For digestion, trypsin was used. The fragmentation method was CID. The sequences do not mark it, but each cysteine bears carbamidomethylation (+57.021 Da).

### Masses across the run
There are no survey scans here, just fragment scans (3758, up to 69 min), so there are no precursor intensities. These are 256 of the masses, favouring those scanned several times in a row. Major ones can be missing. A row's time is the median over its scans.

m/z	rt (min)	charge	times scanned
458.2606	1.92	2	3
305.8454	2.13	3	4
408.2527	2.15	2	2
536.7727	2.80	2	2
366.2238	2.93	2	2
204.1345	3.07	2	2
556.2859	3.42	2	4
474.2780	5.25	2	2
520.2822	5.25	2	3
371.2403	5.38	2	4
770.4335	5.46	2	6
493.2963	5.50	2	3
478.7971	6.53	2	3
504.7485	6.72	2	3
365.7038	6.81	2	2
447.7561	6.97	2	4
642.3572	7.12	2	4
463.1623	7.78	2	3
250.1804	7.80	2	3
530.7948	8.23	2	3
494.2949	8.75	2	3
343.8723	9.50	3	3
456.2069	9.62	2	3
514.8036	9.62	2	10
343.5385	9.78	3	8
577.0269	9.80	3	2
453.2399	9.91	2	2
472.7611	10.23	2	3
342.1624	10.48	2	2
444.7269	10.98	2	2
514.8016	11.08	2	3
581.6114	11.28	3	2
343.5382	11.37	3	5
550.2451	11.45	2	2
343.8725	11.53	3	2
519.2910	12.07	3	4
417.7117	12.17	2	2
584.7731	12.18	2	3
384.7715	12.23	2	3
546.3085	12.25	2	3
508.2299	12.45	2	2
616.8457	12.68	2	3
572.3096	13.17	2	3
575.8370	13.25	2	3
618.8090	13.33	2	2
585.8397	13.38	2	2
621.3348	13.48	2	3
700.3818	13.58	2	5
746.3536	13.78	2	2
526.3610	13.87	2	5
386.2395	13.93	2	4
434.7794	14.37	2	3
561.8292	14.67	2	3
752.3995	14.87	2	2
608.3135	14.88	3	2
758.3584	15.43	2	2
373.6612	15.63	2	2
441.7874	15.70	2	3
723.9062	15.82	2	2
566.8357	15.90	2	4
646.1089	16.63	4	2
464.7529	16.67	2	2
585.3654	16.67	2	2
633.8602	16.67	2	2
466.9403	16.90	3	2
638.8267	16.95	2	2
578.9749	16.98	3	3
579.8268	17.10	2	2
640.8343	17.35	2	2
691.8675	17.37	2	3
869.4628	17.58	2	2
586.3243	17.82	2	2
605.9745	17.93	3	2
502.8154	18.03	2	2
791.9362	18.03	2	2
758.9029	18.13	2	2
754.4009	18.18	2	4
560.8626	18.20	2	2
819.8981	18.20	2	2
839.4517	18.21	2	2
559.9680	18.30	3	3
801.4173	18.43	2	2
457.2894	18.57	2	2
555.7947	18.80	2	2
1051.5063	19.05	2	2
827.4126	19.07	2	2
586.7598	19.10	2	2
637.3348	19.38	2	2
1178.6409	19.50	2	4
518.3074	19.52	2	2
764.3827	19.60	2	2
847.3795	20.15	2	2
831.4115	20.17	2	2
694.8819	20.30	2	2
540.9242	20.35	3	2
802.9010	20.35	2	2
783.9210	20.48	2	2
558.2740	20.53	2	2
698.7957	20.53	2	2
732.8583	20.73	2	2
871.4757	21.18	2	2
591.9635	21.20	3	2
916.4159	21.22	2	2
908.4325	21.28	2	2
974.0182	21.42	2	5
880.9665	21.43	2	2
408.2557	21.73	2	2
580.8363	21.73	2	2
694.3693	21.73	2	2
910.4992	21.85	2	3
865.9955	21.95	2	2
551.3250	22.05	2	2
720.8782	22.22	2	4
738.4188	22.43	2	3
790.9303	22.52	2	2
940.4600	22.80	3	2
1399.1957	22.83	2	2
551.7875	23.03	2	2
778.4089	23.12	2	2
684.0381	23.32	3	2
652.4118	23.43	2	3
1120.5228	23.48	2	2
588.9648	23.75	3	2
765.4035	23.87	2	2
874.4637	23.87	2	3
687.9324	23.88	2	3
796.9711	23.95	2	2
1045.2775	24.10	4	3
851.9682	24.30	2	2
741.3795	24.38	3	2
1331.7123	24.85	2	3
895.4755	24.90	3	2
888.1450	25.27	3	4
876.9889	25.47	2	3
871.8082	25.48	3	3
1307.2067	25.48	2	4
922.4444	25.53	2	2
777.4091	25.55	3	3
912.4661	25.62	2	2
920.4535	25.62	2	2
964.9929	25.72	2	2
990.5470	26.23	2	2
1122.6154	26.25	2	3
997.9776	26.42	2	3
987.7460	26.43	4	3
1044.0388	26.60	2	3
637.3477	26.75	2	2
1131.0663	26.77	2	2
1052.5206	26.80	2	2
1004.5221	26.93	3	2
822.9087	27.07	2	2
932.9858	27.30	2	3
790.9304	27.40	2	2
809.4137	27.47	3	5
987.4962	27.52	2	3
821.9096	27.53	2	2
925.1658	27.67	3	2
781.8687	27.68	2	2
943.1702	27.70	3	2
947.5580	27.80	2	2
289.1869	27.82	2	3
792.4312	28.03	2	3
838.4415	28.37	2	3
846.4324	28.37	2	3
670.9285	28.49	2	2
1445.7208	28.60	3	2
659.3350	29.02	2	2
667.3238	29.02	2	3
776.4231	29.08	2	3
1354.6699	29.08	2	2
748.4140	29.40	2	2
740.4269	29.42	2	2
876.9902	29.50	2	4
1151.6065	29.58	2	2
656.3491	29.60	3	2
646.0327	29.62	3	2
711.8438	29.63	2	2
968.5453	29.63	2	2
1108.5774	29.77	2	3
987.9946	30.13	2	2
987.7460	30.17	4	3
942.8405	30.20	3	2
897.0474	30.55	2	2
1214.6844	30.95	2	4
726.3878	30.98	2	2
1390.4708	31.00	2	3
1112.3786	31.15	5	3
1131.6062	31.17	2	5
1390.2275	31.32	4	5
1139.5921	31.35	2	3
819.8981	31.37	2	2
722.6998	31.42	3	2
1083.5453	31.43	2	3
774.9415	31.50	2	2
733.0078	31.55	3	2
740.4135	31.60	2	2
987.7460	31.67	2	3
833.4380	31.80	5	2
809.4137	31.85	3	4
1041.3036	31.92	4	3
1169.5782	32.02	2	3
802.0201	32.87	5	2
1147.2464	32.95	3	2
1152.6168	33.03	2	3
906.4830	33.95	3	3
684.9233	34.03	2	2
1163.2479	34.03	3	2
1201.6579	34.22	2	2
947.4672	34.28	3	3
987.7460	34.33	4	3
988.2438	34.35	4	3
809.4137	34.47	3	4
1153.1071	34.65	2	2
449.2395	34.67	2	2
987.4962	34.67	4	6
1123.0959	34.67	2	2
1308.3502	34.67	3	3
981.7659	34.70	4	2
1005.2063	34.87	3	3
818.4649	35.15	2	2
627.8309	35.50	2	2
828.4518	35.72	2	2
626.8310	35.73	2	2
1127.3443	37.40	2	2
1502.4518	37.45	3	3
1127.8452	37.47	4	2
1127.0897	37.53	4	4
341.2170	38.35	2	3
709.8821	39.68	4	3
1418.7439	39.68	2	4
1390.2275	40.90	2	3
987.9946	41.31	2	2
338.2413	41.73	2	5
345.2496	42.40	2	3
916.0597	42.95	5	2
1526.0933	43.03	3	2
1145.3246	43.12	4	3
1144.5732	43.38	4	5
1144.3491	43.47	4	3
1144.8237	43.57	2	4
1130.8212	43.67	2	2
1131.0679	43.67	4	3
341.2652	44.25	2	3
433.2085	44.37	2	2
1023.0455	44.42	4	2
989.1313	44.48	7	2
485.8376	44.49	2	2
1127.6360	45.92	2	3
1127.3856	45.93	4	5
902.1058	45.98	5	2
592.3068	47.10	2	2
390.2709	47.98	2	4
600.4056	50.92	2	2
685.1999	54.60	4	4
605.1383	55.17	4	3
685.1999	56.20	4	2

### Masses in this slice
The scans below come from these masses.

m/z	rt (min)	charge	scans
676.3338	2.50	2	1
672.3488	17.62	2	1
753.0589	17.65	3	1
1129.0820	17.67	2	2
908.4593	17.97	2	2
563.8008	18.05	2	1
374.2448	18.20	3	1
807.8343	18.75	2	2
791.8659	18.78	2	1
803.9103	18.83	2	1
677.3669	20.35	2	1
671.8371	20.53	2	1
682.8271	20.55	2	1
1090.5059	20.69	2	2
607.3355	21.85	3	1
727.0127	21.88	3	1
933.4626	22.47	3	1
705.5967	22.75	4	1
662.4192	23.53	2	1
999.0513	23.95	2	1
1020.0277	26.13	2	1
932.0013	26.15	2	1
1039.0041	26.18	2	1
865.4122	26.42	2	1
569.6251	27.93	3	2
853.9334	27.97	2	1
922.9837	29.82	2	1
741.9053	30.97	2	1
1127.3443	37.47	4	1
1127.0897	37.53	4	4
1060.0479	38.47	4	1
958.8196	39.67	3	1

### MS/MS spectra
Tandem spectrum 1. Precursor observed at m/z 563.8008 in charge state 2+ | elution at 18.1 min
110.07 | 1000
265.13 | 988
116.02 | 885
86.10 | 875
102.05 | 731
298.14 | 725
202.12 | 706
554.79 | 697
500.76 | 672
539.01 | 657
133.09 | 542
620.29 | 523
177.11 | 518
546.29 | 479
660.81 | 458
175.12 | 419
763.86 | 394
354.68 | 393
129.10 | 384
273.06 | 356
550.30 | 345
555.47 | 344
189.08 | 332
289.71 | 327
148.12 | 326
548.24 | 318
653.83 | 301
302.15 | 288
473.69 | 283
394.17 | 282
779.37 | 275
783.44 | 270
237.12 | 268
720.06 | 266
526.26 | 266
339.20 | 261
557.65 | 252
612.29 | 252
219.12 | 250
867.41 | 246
Peak labels: none made
Best match: unassigned

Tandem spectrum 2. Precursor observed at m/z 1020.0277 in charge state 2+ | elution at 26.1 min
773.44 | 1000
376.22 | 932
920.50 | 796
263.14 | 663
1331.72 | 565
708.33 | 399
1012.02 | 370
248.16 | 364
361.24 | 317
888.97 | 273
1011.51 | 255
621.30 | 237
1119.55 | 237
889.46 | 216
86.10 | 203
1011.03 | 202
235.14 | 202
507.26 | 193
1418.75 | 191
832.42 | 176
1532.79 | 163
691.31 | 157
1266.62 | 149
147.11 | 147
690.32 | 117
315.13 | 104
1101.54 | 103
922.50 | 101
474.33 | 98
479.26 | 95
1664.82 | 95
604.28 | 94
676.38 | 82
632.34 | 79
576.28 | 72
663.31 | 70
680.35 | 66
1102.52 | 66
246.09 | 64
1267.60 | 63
Peak labels:
mz,ion
147.11,y(1)
248.16,y(2)
361.24,y(3)
474.33,y(4)
676.38,y(6)
773.44,y(7)
920.50,y(8)
1331.72,y(12)
1418.75,y(13)
1532.79,y(14)
832.42,y(15)++
888.97,y(16)++
263.14,b(2)
376.22,b(3)
507.26,b(4)
621.30,b(5)
708.33,b(6)
1119.55,b(10)
1266.62,b(11)
604.28,b(5)-NH3
690.32,b(6)-H2O
691.31,b(6)-NH3
1101.54,b(10)-H2O
1102.52,b(10)-NH3
235.14,a(2)
1011.03,precursor-H2O++
1011.51,precursor-NH3++
86.10,L/I immonium
1012.02,precursor-NH3++ isotope
Best match: VYLMNSPNTVFPSDIITK (almost certain, 99%)

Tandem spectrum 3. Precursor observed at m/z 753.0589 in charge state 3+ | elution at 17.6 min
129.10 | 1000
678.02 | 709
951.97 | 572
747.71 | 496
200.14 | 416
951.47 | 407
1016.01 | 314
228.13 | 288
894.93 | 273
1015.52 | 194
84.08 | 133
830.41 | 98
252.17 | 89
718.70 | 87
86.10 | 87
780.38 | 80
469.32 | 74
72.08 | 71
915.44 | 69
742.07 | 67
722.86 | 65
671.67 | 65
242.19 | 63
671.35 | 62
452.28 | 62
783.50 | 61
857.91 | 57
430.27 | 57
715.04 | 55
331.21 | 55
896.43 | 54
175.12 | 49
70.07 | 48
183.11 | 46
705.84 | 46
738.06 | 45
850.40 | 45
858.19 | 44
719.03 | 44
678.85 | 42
Peak labels:
mz,ion
175.12,y(1)
331.21,y(3)
430.27,y(4)
722.86,y(12)++
830.41,y(14)++
894.93,y(15)++
951.47,y(16)++
1015.52,y(17)++
228.13,b(2)
469.32,b(4)
857.91,b(14)++
452.28,b(4)-NH3
200.14,a(2)
70.07,P immonium
72.08,V immonium
84.08,K-NH3 immonium
86.10,L/I immonium
951.97,y(16)++ isotope
1016.01,y(17)++ isotope
Best match: NLKIETNPCREETEIVVGR (almost certain, 99%)

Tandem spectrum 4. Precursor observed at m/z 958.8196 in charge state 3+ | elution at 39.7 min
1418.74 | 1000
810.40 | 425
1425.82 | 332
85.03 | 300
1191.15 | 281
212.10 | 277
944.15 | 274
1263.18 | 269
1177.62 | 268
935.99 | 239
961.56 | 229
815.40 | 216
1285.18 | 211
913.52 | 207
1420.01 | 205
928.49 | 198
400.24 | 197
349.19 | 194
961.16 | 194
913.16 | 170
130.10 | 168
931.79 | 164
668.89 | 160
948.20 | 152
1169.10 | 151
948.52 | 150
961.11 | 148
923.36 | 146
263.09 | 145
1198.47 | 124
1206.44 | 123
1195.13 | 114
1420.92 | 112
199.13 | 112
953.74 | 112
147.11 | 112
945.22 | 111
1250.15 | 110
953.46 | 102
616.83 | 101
Peak labels:
mz,ion
349.19,y(3)
948.52,y(9)
1191.15,y(22)++
263.09,b(2)
Best match: MMACAVIFETRPALALITTIANVAMK with a potassium ion in place of a proton (+37.956 Da); the site is not settled (about even, 40%); or another sequence or form (about even, 60%)

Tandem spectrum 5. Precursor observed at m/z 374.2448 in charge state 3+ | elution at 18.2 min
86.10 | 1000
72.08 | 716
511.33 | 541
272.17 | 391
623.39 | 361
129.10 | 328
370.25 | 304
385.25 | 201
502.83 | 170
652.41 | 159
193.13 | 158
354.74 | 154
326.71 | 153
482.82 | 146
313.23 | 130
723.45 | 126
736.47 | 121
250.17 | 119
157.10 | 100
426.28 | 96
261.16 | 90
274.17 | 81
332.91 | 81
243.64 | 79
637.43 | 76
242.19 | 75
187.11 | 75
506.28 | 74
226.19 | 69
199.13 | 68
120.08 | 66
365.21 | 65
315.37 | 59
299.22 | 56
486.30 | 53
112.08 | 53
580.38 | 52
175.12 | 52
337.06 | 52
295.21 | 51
Peak labels:
mz,ion
175.12,y(1)
272.17,y(2)
385.25,y(3)
193.13,y(3)++
652.41,y(6)
723.45,y(7)
426.28,y(8)++
482.82,y(9)++
511.33,y(10)++
157.10,b(2)
623.39,b(7)
736.47,b(8)
129.10,a(2)
242.19,a(3)
370.25,int(GLKA)
72.08,V immonium
86.10,L/I immonium
112.08,R-NH3 immonium
Best match: VGLKAPGIIPR (almost certain, 99%)

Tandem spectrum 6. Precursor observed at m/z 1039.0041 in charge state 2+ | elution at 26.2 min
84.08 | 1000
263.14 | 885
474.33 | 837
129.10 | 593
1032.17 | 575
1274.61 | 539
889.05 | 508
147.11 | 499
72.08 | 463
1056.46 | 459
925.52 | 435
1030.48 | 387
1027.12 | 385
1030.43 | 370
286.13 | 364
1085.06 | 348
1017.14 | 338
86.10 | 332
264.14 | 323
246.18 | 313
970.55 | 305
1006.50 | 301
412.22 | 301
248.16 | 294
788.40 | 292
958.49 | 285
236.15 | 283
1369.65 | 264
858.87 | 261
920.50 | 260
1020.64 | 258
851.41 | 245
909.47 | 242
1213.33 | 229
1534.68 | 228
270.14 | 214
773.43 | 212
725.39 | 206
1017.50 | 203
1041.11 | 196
Peak labels: none made
Best match: no confident match

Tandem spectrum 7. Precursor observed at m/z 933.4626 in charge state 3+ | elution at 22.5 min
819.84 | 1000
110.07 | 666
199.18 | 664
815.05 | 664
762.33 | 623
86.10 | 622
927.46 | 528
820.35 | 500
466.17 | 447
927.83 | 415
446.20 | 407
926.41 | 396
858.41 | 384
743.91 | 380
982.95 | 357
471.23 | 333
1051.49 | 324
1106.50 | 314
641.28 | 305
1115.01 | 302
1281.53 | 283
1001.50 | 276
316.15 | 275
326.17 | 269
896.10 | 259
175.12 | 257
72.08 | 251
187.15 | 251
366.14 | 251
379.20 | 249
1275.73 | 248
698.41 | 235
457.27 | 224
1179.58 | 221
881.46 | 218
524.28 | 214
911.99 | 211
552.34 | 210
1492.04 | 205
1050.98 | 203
Peak labels:
mz,ion
175.12,y(1)
524.28,y(4)
446.20,y(7)++
1281.53,y(10)
641.28,y(10)++
762.33,y(12)++
819.84,y(13)++
1050.98,y(17)++
1115.01,y(18)++
457.27,b(4)
698.41,b(6)
1275.73,b(11)
1106.50,y(18)-NH3++
552.34,b(5)-H2O
199.18,a(2)
927.46,precursor-H2O+++
379.20,int(LQH)
72.08,V immonium
86.10,L/I immonium
110.07,H immonium
Best match: IIETLQHIVLN[+0.9840]NQQDFHDDVSYR (highly likely, 85%); or another sequence or form (less likely, 15%)

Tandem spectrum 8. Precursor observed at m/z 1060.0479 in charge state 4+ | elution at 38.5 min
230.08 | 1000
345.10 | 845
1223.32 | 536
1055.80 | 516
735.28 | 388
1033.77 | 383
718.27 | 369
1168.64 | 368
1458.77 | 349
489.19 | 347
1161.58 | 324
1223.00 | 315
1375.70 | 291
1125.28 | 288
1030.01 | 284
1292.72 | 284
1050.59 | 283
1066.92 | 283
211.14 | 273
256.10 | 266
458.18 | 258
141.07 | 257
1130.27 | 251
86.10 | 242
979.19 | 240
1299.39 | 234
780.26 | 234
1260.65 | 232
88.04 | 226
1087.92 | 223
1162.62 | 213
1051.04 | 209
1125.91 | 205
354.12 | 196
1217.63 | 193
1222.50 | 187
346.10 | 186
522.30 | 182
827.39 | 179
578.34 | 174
Peak labels:
mz,ion
1161.58,y(11)
1130.27,y(31)+++
230.08,b(2)
345.10,b(3)
458.18,b(4)
735.28,b(6)
718.27,b(6)-NH3
86.10,L/I immonium
88.04,D immonium
Best match: NDDLNYIQTLLTVSLTLHLLQADEHTLPIAADLMTSSR as its M+1 isotope (about even, 40%); or NDDLNYIQTLLTVSLTLHLLQ[+0.9840]ADEHTLPIAADLMTSSR (less likely, 10%); or NDDLNYIQ[+0.9840]TLLTVSLTLHLLQADEHTLPIAADLMTSSR (less likely, 5%); or another sequence or form (about even, 45%)

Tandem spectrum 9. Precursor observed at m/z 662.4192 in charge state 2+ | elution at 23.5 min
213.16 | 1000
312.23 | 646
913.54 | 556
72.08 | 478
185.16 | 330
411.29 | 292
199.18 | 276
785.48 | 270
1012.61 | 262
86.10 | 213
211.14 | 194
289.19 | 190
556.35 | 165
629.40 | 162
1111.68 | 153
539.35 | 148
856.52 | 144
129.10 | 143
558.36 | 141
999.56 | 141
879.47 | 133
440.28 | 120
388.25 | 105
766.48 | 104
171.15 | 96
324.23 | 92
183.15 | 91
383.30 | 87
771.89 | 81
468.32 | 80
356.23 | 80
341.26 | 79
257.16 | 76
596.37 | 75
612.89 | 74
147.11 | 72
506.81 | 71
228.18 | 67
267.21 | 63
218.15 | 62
Peak labels:
mz,ion
147.11,y(1)
218.15,y(2)
289.19,y(3)
388.25,y(4)
558.36,y(6)
629.40,y(7)
785.48,y(9)
856.52,y(10)
913.54,y(11)
1012.61,y(12)
506.81,y(12)++
1111.68,y(13)
556.35,y(13)++
612.89,y(14)++
213.16,b(2)
312.23,b(3)
411.29,b(4)
468.32,b(5)
539.35,b(6)
596.37,b(7)
766.48,b(9)
129.10,y(1)-H2O
356.23,y(8)-NH3++
185.16,a(2)
383.30,a(4)
72.08,V immonium
86.10,L/I immonium
Best match: VIVVGAGVAGLVAAK (almost certain, 99%)

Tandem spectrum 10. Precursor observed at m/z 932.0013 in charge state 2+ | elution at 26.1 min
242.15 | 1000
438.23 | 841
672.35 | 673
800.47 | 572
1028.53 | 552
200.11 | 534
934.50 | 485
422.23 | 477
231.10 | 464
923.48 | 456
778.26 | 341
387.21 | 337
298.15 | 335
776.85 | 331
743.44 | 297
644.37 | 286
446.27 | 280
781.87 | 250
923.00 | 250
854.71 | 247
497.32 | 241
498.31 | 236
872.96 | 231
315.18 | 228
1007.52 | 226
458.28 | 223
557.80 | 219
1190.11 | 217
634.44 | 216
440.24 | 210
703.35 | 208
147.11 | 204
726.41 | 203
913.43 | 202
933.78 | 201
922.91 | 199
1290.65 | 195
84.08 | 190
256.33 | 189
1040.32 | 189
Peak labels: none made
Best match: no confident match

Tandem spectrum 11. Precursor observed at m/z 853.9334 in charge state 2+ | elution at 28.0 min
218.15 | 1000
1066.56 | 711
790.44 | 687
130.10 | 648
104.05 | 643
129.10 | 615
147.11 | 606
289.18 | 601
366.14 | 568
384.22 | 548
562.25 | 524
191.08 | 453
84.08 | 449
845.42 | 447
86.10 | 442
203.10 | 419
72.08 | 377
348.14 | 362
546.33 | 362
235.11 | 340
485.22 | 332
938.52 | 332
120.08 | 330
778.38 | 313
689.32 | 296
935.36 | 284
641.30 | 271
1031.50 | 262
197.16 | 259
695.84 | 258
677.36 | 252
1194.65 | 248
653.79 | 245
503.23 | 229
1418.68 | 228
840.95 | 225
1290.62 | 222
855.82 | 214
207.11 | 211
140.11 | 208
Peak labels:
mz,ion
147.11,y(1)
218.15,y(2)
289.18,y(3)
546.33,y(6)
677.36,y(7)
790.44,y(8)
1066.56,y(10)
1194.65,y(11)
235.11,b(2)
366.14,b(3)
641.30,b(5)
1418.68,b(12)
129.10,y(1)-H2O
348.14,b(3)-H2O
207.11,a(2)
845.42,precursor-NH3++
84.08,K-NH3 immonium
86.10,L/I immonium
104.05,M immonium
120.08,F immonium
Best match: FSMFKEFLMSGLAAK (almost certain, 99%)

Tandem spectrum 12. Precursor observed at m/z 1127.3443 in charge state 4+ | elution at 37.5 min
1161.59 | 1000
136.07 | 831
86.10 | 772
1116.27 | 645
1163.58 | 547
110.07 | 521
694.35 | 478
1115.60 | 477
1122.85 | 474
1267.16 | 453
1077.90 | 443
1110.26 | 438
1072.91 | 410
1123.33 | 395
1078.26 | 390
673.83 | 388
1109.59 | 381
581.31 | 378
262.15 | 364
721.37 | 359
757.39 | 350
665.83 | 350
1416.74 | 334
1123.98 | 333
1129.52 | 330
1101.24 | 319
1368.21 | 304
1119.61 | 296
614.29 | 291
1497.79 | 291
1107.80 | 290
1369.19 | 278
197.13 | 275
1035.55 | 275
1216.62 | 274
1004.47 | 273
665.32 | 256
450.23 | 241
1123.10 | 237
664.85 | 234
Peak labels:
mz,ion
262.15,y(2)
450.23,y(4)
694.35,y(6)
1161.59,y(11)
581.31,y(11)++
1216.62,y(22)++
1267.16,y(23)++
1416.74,y(26)++
614.29,b(5)
1004.47,b(8)
673.83,b(11)++
1077.90,b(28)+++
1115.60,b(29)+++
664.85,b(11)-H2O++
665.32,b(11)-NH3++
721.37,b(12)-H2O++
1122.85,precursor-NH3++++
86.10,L/I immonium
110.07,H immonium
136.07,Y immonium
665.83,b(11)-NH3++ isotope
1123.10,precursor-NH3++++ isotope
Best match: IRNDDLNYIQTLLTVSLTLHLLQADEHTLPIAADLMTSSR as its M+1 isotope (more likely than not, 75%); or IRNDDLNYIQ[+0.9840]TLLTVSLTLHLLQADEHTLPIAADLMTSSR (less likely, 5%); or another sequence or form (less likely, 20%)

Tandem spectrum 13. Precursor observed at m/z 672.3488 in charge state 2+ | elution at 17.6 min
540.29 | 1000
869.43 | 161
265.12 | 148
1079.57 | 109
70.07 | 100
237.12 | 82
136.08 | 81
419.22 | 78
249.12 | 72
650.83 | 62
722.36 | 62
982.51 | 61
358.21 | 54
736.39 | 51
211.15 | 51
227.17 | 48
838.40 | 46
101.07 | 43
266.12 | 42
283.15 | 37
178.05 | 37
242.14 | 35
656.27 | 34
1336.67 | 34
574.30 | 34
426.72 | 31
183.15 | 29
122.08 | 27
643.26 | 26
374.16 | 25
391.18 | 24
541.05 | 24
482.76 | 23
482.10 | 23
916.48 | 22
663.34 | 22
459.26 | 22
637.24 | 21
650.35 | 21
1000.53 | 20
Peak labels:
mz,ion
419.22,y(4)
722.36,y(7)
869.43,y(8)
982.51,y(9)
1079.57,y(10)
540.29,y(10)++
265.12,b(2)
482.76,y(9)-H2O++
237.12,a(2)
663.34,precursor-H2O++
249.12,int(FT)
358.21,int(PLF)
459.26,int(TPLF)
70.07,P immonium
101.07,Q immonium
136.08,Y immonium
Best match: YTPLFTTTGSQK (highly likely, 90%)

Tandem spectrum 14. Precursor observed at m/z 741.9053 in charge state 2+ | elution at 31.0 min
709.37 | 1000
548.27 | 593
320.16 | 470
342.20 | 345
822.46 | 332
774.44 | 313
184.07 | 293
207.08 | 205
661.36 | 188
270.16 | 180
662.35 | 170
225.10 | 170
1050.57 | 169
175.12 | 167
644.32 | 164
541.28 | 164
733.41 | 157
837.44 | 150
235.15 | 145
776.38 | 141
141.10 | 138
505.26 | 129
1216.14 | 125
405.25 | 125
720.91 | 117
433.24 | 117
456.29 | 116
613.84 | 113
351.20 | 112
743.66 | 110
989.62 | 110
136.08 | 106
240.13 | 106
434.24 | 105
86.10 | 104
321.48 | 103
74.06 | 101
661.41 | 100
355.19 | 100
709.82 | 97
Peak labels:
mz,ion
175.12,y(1)
541.28,y(5)
709.37,y(7)
355.19,y(7)++
822.46,y(8)
1050.57,y(10)
207.08,b(1)
320.16,b(2)
433.24,b(3)
548.27,b(4)
661.36,b(5)
774.44,b(6)
405.25,a(3)
733.41,precursor-NH3++
225.10,int(SH)
240.13,int(PAA)
342.20,int(LLD)
86.10,L/I immonium
136.08,Y immonium
Best match: [+43.0058]-YLLDLLPAAASHR (highly likely, 90%)

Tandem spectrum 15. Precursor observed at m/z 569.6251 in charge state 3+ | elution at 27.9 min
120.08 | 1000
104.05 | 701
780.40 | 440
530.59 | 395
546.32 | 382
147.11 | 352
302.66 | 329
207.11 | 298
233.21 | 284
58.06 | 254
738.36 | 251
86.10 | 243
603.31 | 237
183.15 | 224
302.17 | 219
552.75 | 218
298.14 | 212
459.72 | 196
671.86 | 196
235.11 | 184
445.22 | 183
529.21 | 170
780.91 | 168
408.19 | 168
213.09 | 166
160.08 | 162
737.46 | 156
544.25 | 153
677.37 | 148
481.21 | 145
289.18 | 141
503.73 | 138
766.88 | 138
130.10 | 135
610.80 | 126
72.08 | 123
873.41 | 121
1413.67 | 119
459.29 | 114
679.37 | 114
Same neutral mass as scan 11, in a different charge state and at about the same time. Shared peaks include scan 11's b(2), y(1), y(3), y(6) and y(7).
Peak labels:
mz,ion
147.11,y(1)
289.18,y(3)
459.29,y(5)
546.32,y(6)
677.37,y(7)
780.40,y(14)++
235.11,b(2)
207.11,a(2)
86.10,L/I immonium
104.05,M immonium
120.08,F immonium
Best match: FSMFKEFLMSGLAAK (almost certain, 99%)

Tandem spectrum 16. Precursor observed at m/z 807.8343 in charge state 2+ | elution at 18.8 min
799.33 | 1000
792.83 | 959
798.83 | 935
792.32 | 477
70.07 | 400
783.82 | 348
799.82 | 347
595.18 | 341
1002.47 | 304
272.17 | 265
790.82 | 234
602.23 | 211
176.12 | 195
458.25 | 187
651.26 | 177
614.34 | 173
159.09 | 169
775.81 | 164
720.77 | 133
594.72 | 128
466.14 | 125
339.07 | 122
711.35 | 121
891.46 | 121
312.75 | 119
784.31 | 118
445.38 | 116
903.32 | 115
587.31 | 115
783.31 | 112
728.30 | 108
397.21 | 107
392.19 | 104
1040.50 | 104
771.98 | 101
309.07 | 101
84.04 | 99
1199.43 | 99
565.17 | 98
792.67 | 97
Peak labels: none made
Best match: unidentified

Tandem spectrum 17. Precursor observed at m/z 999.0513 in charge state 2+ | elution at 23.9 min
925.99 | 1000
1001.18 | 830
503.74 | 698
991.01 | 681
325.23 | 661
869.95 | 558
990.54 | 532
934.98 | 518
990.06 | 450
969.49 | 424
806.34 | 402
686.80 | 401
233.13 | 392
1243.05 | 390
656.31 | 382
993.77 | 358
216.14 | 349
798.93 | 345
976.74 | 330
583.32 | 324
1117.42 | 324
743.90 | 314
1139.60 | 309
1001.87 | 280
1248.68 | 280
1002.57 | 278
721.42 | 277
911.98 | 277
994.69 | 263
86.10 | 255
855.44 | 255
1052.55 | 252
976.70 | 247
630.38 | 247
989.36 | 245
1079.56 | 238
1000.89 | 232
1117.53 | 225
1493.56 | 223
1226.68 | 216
Peak labels: none made
Best match: no reliable match

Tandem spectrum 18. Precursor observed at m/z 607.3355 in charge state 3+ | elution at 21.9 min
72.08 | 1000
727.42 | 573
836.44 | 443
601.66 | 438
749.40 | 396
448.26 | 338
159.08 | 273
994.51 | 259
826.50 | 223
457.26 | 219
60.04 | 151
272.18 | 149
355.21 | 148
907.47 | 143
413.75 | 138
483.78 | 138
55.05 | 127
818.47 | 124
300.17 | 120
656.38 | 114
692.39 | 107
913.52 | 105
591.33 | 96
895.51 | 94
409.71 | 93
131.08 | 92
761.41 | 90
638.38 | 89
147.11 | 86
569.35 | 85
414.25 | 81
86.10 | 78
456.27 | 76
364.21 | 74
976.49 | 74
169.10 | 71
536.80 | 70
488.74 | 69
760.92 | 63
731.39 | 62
Peak labels:
mz,ion
147.11,y(1)
591.33,y(5)
692.39,y(6)
749.40,y(7)
836.44,y(8)
907.47,y(9)
994.51,y(10)
456.27,b(3)
569.35,b(4)
656.38,b(5)
727.42,b(6)
364.21,b(6)++
826.50,b(7)
413.75,b(7)++
913.52,b(8)
457.26,b(8)++
731.39,y(7)-H2O
409.71,y(8)-H2O++
976.49,y(10)-H2O
488.74,y(10)-H2O++
638.38,b(5)-H2O
355.21,b(6)-H2O++
895.51,b(8)-H2O
448.26,b(8)-H2O++
483.78,b(9)-H2O++
601.66,precursor-NH3+++
131.08,int(SA-CO)
159.08,int(SA)
272.18,int(WL-CO)
300.17,int(WL)
60.04,S immonium
72.08,V immonium
86.10,L/I immonium
Best match: RWLLSAVSASGTTETLK (almost certain, 99%)

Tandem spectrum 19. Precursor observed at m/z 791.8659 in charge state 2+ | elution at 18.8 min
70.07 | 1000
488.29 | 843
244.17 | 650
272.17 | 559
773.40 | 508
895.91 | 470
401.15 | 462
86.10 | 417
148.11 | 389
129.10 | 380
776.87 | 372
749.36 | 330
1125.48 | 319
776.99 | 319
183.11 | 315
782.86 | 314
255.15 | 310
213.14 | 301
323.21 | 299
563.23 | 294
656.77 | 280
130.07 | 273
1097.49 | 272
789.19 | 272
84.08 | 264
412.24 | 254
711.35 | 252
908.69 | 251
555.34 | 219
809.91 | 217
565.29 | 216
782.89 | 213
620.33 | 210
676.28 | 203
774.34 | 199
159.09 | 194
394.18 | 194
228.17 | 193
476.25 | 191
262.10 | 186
Peak labels: none made
Best match: unknown

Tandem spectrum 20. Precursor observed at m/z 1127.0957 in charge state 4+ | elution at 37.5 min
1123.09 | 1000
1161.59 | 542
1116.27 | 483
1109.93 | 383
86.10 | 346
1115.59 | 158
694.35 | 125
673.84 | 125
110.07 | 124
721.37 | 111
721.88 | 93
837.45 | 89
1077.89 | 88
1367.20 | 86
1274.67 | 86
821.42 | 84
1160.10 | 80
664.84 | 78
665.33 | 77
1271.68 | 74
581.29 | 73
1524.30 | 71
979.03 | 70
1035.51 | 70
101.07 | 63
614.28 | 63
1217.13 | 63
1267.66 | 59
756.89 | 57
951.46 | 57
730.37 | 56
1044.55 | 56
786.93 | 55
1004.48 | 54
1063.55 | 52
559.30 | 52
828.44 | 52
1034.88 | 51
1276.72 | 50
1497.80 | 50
Peak labels:
mz,ion
694.35,y(6)
951.46,y(9)
1161.59,y(11)
581.29,y(11)++
1274.67,y(12)
756.89,y(14)++
821.42,y(15)++
1160.10,y(21)++
1367.20,y(25)++
614.28,b(5)
1004.48,b(8)
673.84,b(11)++
730.37,b(12)++
786.93,b(13)++
837.45,b(14)++
1077.89,b(28)+++
1115.59,b(29)+++
664.84,b(11)-H2O++
665.33,b(11)-NH3++
721.37,b(12)-H2O++
721.88,b(12)-NH3++
828.44,b(14)-H2O++
86.10,L/I immonium
101.07,Q immonium
110.07,H immonium
Best match: IRNDDLNYIQTLLTVSLTLHLLQADEHTLPIAADLMTSSR (highly likely, 90%)

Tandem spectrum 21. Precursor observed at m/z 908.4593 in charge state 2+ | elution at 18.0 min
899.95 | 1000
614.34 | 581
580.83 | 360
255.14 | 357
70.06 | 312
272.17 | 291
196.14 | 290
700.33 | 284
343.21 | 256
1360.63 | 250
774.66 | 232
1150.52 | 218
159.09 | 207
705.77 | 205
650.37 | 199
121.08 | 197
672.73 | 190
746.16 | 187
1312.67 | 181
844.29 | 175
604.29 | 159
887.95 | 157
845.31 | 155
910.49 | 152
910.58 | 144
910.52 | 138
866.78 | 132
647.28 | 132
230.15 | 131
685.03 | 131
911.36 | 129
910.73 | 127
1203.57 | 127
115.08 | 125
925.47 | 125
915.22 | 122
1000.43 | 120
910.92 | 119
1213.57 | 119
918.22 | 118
Peak labels:
mz,ion
272.17,y(2)
614.34,y(5)
343.21,b(3)
925.47,b(8)
255.14,y(2)-NH3
650.37,b(6)-NH3
899.95,precursor-NH3++
70.06,P immonium
159.09,W immonium
Best match: VRSPQVEEYNGVWPR (highly likely, 90%)

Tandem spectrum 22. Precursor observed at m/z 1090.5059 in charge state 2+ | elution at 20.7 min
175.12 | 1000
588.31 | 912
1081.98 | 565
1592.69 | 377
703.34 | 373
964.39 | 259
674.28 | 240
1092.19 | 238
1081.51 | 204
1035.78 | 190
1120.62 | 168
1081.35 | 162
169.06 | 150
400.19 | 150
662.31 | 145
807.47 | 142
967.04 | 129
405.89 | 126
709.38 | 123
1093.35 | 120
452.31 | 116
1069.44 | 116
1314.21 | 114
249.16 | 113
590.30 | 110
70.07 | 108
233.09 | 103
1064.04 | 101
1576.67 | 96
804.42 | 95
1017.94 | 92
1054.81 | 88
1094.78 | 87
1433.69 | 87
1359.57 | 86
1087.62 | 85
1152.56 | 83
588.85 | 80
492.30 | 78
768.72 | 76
Peak labels:
mz,ion
175.12,y(1)
588.31,y(5)
703.34,y(6)
1592.69,b(13)
400.19,y(3)-H2O
674.28,b(11)-NH3++
1081.51,precursor-H2O++
1081.98,precursor-NH3++
Best match: RSYLYNYEGSMLN[+0.9840]GLQDR (about even, 60%); or another sequence or form (about even, 40%)

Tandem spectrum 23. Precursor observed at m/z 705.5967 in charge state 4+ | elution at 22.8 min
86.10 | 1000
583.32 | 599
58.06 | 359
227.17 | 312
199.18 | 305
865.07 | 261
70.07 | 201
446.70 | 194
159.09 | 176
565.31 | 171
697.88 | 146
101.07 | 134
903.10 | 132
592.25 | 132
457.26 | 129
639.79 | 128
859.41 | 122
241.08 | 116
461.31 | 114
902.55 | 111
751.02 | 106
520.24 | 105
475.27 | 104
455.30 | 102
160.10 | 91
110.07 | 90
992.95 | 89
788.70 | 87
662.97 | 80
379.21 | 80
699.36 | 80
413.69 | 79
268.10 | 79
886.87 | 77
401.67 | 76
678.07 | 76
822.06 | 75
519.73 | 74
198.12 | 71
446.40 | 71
Peak labels:
mz,ion
519.73,y(8)++
886.87,y(14)++
992.95,y(16)++
822.06,y(20)+++
865.07,y(21)+++
227.17,b(2)
457.26,b(4)
199.18,a(2)
379.21,int(LQH)
86.10,L/I immonium
101.07,Q immonium
110.07,H immonium
Best match: IIETLQHIVLNNQQDFHDDVSYR plus a sodium ion in place of a proton (+21.982 Da), site not determined (about even, 40%); or another sequence or form (about even, 60%)

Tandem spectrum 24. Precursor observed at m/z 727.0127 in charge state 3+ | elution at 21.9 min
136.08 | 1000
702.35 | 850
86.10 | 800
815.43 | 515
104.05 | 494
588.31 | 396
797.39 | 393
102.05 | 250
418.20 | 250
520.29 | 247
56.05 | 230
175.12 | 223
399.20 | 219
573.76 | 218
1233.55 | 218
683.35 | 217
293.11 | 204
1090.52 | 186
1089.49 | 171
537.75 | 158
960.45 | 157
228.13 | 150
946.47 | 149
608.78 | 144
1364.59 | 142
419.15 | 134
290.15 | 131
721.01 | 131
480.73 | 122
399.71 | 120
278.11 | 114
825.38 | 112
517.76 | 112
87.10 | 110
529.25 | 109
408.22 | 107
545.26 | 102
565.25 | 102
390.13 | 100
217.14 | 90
Peak labels:
mz,ion
175.12,y(1)
290.15,y(2)
418.20,y(3)
588.31,y(5)
702.35,y(6)
815.43,y(7)
408.22,y(7)++
946.47,y(8)
1090.52,y(10)
520.29,b(4)
683.35,b(5)
797.39,b(6)
399.20,b(6)++
960.45,b(7)
480.73,b(7)++
1089.49,b(8)
545.26,b(8)++
573.76,b(9)++
1233.55,b(10)
1364.59,b(11)
399.71,y(7)-NH3++
565.25,b(9)-NH3++
608.78,b(10)-NH3++
721.01,precursor-H2O+++
228.13,int(LN)
278.11,int(YN)
293.11,int(YE)
86.10,L/I immonium
102.05,E immonium
104.05,M immonium
136.08,Y immonium
Best match: RSYLYNYEGSMLNGLQDR (almost certain, 99%)

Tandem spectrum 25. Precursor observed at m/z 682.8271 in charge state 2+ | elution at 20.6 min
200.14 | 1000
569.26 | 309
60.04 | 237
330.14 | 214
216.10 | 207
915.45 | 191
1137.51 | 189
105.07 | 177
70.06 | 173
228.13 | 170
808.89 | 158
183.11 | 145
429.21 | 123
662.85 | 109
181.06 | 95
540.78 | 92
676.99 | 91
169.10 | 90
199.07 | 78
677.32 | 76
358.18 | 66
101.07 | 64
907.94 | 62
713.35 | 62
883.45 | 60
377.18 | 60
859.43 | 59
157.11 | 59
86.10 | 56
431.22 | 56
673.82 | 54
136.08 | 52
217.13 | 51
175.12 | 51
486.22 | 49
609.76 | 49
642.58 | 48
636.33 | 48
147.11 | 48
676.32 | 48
Peak labels: none made
Best match: no confident match

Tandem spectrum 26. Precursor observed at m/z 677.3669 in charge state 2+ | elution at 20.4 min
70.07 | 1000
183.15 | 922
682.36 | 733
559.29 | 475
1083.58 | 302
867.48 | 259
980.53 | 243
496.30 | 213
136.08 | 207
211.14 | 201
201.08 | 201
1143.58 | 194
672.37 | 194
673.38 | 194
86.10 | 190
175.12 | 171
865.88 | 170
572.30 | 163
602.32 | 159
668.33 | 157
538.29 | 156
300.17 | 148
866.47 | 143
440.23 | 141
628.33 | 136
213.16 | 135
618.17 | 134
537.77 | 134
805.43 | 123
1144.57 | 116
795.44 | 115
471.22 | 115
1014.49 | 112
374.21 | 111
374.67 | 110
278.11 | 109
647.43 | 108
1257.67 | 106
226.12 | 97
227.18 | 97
Peak labels:
mz,ion
175.12,y(1)
496.30,y(4)
682.36,y(6)
795.44,y(7)
866.47,y(8)
980.53,y(9)
1143.58,y(10)
572.30,y(10)++
211.14,b(2)
374.21,b(3)
559.29,b(5)
672.37,b(6)
471.22,b(4)-NH3
183.15,a(2)
278.11,int(YN)
70.07,P immonium
86.10,L/I immonium
136.08,Y immonium
Best match: PLYNAIGEHALR (almost certain, 99%)

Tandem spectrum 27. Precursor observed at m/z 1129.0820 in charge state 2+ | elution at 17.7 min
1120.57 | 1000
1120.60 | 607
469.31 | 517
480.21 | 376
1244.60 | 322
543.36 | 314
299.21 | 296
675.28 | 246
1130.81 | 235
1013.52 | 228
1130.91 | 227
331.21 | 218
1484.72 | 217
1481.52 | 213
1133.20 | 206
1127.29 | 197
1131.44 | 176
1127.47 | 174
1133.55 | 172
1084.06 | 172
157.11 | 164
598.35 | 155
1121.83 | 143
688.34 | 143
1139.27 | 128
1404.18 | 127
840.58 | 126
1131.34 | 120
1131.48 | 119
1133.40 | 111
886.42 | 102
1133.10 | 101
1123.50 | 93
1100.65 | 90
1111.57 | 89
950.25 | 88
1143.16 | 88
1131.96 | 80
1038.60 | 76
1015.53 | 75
The same neutral mass as scan 3, in a different charge state and at about the same time. Recurring here: that scan's b(4), y(3) and y(17)++.
Peak labels:
mz,ion
331.21,y(3)
543.36,y(5)
1015.53,y(17)++
469.31,b(4)
598.35,b(5)
1484.72,b(12)
1013.52,b(17)++
157.11,y(1)-H2O
886.42,y(15)-NH3++
1120.57,precursor-NH3++
Best match: NLKIETNPCREETEIVVGR (highly likely, 90%)

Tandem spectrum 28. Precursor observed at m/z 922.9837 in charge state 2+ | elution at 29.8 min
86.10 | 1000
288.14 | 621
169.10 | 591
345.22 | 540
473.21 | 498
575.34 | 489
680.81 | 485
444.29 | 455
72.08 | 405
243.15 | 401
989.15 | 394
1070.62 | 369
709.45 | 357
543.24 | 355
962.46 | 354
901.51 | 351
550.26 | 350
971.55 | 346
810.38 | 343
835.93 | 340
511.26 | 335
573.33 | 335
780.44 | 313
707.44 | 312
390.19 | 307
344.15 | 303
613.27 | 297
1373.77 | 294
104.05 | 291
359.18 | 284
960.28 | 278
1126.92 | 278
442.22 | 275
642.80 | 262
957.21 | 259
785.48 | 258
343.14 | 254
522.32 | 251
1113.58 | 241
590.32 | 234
Peak labels:
mz,ion
345.22,y(3)
444.29,y(4)
573.33,y(5)
785.48,y(7)
971.55,y(9)
1070.62,y(10)
288.14,b(2)
359.18,b(3)
473.21,b(4)
835.93,y(17)-H2O++
613.27,b(6)-H2O
344.15,int(ANSA)
72.08,V immonium
86.10,L/I immonium
104.05,M immonium
Best match: [+43.0058]-LMANSAGSVADLVEVGIR (highly likely, 90%)

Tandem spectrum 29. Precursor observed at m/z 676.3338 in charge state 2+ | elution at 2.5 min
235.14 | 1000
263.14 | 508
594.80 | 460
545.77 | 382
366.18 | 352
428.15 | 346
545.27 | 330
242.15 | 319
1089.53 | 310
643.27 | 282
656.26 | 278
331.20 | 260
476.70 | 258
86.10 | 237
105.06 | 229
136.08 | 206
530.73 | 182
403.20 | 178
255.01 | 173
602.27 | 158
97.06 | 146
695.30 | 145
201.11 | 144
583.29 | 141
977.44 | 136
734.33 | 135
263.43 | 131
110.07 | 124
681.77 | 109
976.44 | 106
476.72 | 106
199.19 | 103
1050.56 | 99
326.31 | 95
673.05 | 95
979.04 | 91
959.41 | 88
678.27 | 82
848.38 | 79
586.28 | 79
Peak labels:
mz,ion
403.20,y(3)
848.38,y(7)
976.44,y(8)
1089.53,y(9)
545.27,y(9)++
594.80,y(10)++
263.14,b(2)
734.33,b(6)
959.41,y(8)-NH3
586.28,y(10)-NH3++
602.27,b(5)-NH3
235.14,a(2)
86.10,L/I immonium
136.08,Y immonium
545.77,y(9)++ isotope
Best match: YVIQDDSKNNR (almost certain, 99%)

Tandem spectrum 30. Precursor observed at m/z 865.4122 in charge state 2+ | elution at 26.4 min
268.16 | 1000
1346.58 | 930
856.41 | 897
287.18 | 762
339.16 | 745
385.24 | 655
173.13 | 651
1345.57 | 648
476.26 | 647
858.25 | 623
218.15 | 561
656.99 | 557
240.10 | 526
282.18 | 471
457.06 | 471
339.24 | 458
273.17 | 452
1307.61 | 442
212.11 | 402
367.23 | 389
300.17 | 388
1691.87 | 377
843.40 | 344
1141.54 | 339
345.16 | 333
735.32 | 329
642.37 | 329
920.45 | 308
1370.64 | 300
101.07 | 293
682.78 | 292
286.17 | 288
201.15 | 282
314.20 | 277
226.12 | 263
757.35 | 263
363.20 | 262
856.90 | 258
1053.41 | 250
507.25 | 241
Peak labels:
mz,ion
218.15,y(2)
1345.57,y(11)
286.17,b(3)
385.24,b(4)
268.16,b(3)-H2O
367.23,b(4)-H2O
856.41,precursor-H2O++
856.90,precursor-NH3++
314.20,int(LTV)
1346.58,y(11) isotope
Best match: ALTVPELTQQMFDAK, carrying a calcium ion in place of two protons (+37.947 Da) at an undetermined site (about even, 40%); or another sequence or form (about even, 60%)

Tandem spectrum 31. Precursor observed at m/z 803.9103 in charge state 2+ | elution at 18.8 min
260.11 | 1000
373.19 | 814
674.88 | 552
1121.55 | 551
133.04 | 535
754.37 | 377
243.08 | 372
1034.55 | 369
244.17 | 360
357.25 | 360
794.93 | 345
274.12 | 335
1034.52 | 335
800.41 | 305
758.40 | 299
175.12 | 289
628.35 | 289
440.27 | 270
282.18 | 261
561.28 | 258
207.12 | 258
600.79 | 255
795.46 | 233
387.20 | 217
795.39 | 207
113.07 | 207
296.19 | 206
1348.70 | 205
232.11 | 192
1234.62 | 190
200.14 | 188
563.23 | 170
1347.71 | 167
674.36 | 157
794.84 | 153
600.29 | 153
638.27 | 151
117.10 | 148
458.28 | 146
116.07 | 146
Peak labels:
mz,ion
175.12,y(1)
440.27,y(3)
600.29,y(4)
800.41,y(6)
1034.52,y(8)
1121.55,y(9)
561.28,y(9)++
1234.62,y(10)
1347.71,y(11)
674.36,y(11)++
754.37,y(12)++
260.11,b(2)
373.19,b(3)
232.11,a(2)
795.39,precursor-NH3++
274.12,int(CL)
387.20,int(CLL)
133.04,C(cam) immonium
1348.70,y(11) isotope
Best match: VCLLSYASLCHKR (almost certain, 99%)

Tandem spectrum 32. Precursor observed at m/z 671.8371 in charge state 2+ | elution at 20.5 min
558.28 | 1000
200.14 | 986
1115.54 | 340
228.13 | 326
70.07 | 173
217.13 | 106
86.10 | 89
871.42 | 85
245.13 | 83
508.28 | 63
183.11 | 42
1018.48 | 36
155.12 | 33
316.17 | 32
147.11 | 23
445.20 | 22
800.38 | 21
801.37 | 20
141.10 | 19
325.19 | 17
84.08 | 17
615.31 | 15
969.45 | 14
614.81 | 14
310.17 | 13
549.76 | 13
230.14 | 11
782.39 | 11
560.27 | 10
Peak labels:
mz,ion
147.11,y(1)
310.17,y(2)
508.28,y(4)
800.38,y(6)
871.42,y(7)
1018.48,y(8)
1115.54,y(9)
558.28,y(9)++
614.81,y(10)++
228.13,b(2)
325.19,b(3)
549.76,y(9)-NH3++
200.14,a(2)
217.13,int(PF-CO)
245.13,int(PF)
316.17,int(PFA)
445.20,int(PFAE)
70.07,P immonium
84.08,K-NH3 immonium
86.10,L/I immonium
615.31,y(10)++ isotope
Best match: NIPFAEYPTYK (almost certain, 99%)

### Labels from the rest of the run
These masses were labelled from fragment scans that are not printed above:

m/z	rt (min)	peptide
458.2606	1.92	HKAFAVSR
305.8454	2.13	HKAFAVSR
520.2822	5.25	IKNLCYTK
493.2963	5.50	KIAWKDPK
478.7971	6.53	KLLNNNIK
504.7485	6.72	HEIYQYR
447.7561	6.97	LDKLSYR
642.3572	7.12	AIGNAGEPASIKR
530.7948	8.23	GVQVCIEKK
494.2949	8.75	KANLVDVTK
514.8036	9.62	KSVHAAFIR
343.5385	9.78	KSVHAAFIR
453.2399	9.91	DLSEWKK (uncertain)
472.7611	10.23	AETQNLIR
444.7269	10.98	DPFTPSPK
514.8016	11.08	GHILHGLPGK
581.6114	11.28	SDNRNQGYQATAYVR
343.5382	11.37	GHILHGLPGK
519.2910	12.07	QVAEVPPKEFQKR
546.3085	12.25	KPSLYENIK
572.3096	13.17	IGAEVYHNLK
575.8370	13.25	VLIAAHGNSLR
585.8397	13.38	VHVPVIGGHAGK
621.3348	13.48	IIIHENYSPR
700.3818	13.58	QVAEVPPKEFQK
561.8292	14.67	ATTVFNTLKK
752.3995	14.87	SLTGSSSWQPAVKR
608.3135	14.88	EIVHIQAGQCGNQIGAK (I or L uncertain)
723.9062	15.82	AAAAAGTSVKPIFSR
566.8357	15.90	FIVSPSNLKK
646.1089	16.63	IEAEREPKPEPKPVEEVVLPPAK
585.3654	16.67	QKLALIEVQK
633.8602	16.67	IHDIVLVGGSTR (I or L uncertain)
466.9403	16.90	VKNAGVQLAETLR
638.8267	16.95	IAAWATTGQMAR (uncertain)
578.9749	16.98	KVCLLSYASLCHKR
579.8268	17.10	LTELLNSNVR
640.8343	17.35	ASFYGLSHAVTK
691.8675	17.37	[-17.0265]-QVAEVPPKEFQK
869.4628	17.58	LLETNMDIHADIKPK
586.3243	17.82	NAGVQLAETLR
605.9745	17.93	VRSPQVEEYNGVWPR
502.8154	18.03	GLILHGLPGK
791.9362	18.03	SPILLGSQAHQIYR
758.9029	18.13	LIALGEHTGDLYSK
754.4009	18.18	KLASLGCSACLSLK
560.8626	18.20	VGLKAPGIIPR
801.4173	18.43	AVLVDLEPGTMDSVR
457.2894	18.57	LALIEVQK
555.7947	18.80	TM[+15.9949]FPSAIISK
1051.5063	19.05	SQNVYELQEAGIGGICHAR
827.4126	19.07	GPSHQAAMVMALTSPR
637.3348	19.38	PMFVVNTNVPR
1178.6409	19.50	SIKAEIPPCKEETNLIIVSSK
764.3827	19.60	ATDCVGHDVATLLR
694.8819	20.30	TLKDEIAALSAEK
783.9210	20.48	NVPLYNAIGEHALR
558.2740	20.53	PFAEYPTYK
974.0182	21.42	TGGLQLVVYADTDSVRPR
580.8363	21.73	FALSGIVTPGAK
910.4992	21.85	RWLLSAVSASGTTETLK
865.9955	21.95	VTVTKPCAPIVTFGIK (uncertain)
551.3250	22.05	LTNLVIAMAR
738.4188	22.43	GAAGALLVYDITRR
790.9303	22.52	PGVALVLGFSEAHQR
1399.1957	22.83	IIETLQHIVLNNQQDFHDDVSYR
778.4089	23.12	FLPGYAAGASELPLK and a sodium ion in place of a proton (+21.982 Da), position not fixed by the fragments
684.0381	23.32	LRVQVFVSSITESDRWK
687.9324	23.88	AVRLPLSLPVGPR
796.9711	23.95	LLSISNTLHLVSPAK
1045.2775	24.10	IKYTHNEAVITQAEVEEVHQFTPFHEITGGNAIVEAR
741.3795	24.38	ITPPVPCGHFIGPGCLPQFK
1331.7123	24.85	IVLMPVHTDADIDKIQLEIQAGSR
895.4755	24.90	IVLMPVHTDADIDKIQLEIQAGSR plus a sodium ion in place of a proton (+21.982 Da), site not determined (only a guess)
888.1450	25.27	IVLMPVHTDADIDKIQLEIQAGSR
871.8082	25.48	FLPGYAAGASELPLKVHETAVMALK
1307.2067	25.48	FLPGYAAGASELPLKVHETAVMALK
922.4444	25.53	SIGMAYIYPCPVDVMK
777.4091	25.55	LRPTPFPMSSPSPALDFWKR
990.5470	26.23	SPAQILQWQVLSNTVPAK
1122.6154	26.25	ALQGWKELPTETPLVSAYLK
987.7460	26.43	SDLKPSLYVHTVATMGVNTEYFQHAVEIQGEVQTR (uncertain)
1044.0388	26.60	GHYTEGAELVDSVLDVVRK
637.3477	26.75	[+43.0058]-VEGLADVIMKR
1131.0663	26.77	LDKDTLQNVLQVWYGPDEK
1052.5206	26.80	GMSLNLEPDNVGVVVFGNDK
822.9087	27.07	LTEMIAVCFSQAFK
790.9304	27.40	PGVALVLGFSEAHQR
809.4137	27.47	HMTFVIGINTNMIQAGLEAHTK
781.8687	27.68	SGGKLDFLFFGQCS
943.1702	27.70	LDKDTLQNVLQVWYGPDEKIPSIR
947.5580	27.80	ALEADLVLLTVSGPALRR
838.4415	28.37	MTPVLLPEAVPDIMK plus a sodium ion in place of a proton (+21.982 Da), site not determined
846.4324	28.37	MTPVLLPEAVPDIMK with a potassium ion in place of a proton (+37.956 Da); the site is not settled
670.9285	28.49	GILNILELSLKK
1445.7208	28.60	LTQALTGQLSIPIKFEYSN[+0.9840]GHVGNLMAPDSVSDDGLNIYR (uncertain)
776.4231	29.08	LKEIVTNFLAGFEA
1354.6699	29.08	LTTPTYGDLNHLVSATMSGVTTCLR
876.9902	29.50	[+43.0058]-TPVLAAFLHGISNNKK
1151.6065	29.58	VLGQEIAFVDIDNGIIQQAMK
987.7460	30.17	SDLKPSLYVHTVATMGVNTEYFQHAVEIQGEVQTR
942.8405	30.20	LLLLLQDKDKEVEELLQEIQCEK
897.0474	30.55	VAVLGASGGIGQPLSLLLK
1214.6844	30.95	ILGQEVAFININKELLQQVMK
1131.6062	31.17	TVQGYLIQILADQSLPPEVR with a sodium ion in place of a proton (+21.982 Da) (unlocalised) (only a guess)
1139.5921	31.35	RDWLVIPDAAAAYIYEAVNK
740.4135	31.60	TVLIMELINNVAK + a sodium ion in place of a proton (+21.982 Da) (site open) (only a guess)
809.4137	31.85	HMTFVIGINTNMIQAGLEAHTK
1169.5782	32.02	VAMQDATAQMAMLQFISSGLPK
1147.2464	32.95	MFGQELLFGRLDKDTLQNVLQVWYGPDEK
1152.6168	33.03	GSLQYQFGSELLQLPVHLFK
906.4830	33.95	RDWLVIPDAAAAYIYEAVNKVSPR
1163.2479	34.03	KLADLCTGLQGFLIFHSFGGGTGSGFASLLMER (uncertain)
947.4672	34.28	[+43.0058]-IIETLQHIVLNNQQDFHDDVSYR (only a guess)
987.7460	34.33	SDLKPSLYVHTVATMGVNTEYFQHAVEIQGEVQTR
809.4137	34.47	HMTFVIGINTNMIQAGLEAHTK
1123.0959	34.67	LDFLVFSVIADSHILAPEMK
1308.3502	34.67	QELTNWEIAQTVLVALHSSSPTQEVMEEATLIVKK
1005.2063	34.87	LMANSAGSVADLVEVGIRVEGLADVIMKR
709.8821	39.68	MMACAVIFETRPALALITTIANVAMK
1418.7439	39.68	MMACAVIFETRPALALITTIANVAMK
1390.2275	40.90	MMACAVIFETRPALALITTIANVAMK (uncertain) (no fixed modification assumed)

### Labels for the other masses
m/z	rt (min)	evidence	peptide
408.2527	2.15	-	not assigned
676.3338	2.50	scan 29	YVIQDDSKNNR
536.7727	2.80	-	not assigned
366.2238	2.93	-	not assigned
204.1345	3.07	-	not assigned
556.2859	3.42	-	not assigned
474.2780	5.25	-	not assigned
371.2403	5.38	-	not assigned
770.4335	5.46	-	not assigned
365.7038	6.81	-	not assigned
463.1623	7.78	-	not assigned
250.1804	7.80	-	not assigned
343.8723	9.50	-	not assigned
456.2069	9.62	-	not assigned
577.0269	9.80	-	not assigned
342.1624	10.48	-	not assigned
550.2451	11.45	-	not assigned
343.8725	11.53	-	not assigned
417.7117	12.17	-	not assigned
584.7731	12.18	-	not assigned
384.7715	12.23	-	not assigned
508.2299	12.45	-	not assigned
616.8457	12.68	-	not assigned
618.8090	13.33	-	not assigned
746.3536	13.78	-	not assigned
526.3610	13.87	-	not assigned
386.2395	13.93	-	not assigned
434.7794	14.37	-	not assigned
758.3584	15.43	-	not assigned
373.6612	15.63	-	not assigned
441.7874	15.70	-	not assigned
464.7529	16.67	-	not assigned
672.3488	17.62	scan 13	YTPLFTTTGSQK
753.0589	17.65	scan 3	NLKIETNPCREETEIVVGR
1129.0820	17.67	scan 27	NLKIETNPCREETEIVVGR
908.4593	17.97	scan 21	VRSPQVEEYNGVWPR
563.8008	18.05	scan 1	not assigned
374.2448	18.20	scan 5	VGLKAPGIIPR
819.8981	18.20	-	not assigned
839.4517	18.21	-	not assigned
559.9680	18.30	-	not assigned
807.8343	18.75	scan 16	not assigned
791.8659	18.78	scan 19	not assigned
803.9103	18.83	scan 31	VCLLSYASLCHKR
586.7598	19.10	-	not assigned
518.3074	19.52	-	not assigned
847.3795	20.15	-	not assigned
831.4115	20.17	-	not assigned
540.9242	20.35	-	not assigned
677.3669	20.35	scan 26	PLYNAIGEHALR
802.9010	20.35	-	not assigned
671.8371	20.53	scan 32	NIPFAEYPTYK
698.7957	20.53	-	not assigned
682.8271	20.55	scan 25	not assigned
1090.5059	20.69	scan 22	RSYLYNYEGSMLN[+0.9840]GLQDR (uncertain)
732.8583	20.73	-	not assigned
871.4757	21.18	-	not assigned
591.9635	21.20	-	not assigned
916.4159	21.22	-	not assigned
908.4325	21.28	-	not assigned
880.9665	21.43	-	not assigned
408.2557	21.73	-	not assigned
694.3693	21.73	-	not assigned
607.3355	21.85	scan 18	RWLLSAVSASGTTETLK
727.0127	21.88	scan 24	RSYLYNYEGSMLNGLQDR
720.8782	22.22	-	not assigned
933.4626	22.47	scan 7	IIETLQHIVLN[+0.9840]NQQDFHDDVSYR
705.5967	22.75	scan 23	IIETLQHIVLNNQQDFHDDVSYR, carrying a sodium ion in place of a proton (+21.982 Da) at an undetermined site (only a guess)
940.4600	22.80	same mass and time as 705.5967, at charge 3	IIETLQHIVLNNQQDFHDDVSYR with a sodium ion in place of a proton (+21.982 Da) (unlocalised) (only a guess)
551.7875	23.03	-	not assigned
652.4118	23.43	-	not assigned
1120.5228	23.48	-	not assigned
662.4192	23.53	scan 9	VIVVGAGVAGLVAAK
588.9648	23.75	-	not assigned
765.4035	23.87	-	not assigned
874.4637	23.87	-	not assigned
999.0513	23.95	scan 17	not assigned
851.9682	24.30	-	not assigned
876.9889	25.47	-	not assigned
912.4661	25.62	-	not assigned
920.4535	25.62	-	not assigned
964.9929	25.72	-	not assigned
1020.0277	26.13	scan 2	VYLMNSPNTVFPSDIITK
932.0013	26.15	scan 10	not assigned
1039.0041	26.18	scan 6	not assigned
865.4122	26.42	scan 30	ALTVPELTQQMFDAK with a calcium ion in place of two protons (+37.947 Da); the site is not settled (only a guess)
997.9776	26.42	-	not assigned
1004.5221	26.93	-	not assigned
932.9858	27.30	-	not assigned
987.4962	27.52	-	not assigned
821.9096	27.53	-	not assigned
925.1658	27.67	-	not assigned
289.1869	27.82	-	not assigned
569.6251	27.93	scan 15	FSMFKEFLMSGLAAK
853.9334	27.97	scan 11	FSMFKEFLMSGLAAK
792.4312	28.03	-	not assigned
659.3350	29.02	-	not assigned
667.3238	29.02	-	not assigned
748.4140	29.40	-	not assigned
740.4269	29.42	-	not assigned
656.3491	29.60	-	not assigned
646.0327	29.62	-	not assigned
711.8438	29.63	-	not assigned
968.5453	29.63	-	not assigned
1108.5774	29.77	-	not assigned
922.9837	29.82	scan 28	[+43.0058]-LMANSAGSVADLVEVGIR
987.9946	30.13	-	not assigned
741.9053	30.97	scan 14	[+43.0058]-YLLDLLPAAASHR
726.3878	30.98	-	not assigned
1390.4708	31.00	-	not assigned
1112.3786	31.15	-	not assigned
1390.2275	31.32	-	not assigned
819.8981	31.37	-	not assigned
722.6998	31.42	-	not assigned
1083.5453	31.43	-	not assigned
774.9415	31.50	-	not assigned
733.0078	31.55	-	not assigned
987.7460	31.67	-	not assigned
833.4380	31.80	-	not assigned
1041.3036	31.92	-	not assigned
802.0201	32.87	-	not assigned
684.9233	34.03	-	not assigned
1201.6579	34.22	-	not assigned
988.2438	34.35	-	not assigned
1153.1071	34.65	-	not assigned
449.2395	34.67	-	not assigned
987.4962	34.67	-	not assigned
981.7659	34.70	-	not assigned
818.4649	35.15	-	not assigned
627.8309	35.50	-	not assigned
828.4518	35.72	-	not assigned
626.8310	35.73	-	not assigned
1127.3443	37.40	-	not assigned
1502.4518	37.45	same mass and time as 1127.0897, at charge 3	IRNDDLNYIQTLLTVSLTLHLLQADEHTLPIAADLMTSSR
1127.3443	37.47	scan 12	IRNDDLNYIQTLLTVSLTLHLLQADEHTLPIAADLMTSSR as its M+1 isotope (uncertain)
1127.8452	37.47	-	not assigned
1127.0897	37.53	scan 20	IRNDDLNYIQTLLTVSLTLHLLQADEHTLPIAADLMTSSR
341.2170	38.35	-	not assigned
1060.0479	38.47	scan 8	NDDLNYIQTLLTVSLTLHLLQADEHTLPIAADLMTSSR as its M+1 isotope (only a guess)
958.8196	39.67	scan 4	MMACAVIFETRPALALITTIANVAMK plus a potassium ion in place of a proton (+37.956 Da), site not determined (only a guess)
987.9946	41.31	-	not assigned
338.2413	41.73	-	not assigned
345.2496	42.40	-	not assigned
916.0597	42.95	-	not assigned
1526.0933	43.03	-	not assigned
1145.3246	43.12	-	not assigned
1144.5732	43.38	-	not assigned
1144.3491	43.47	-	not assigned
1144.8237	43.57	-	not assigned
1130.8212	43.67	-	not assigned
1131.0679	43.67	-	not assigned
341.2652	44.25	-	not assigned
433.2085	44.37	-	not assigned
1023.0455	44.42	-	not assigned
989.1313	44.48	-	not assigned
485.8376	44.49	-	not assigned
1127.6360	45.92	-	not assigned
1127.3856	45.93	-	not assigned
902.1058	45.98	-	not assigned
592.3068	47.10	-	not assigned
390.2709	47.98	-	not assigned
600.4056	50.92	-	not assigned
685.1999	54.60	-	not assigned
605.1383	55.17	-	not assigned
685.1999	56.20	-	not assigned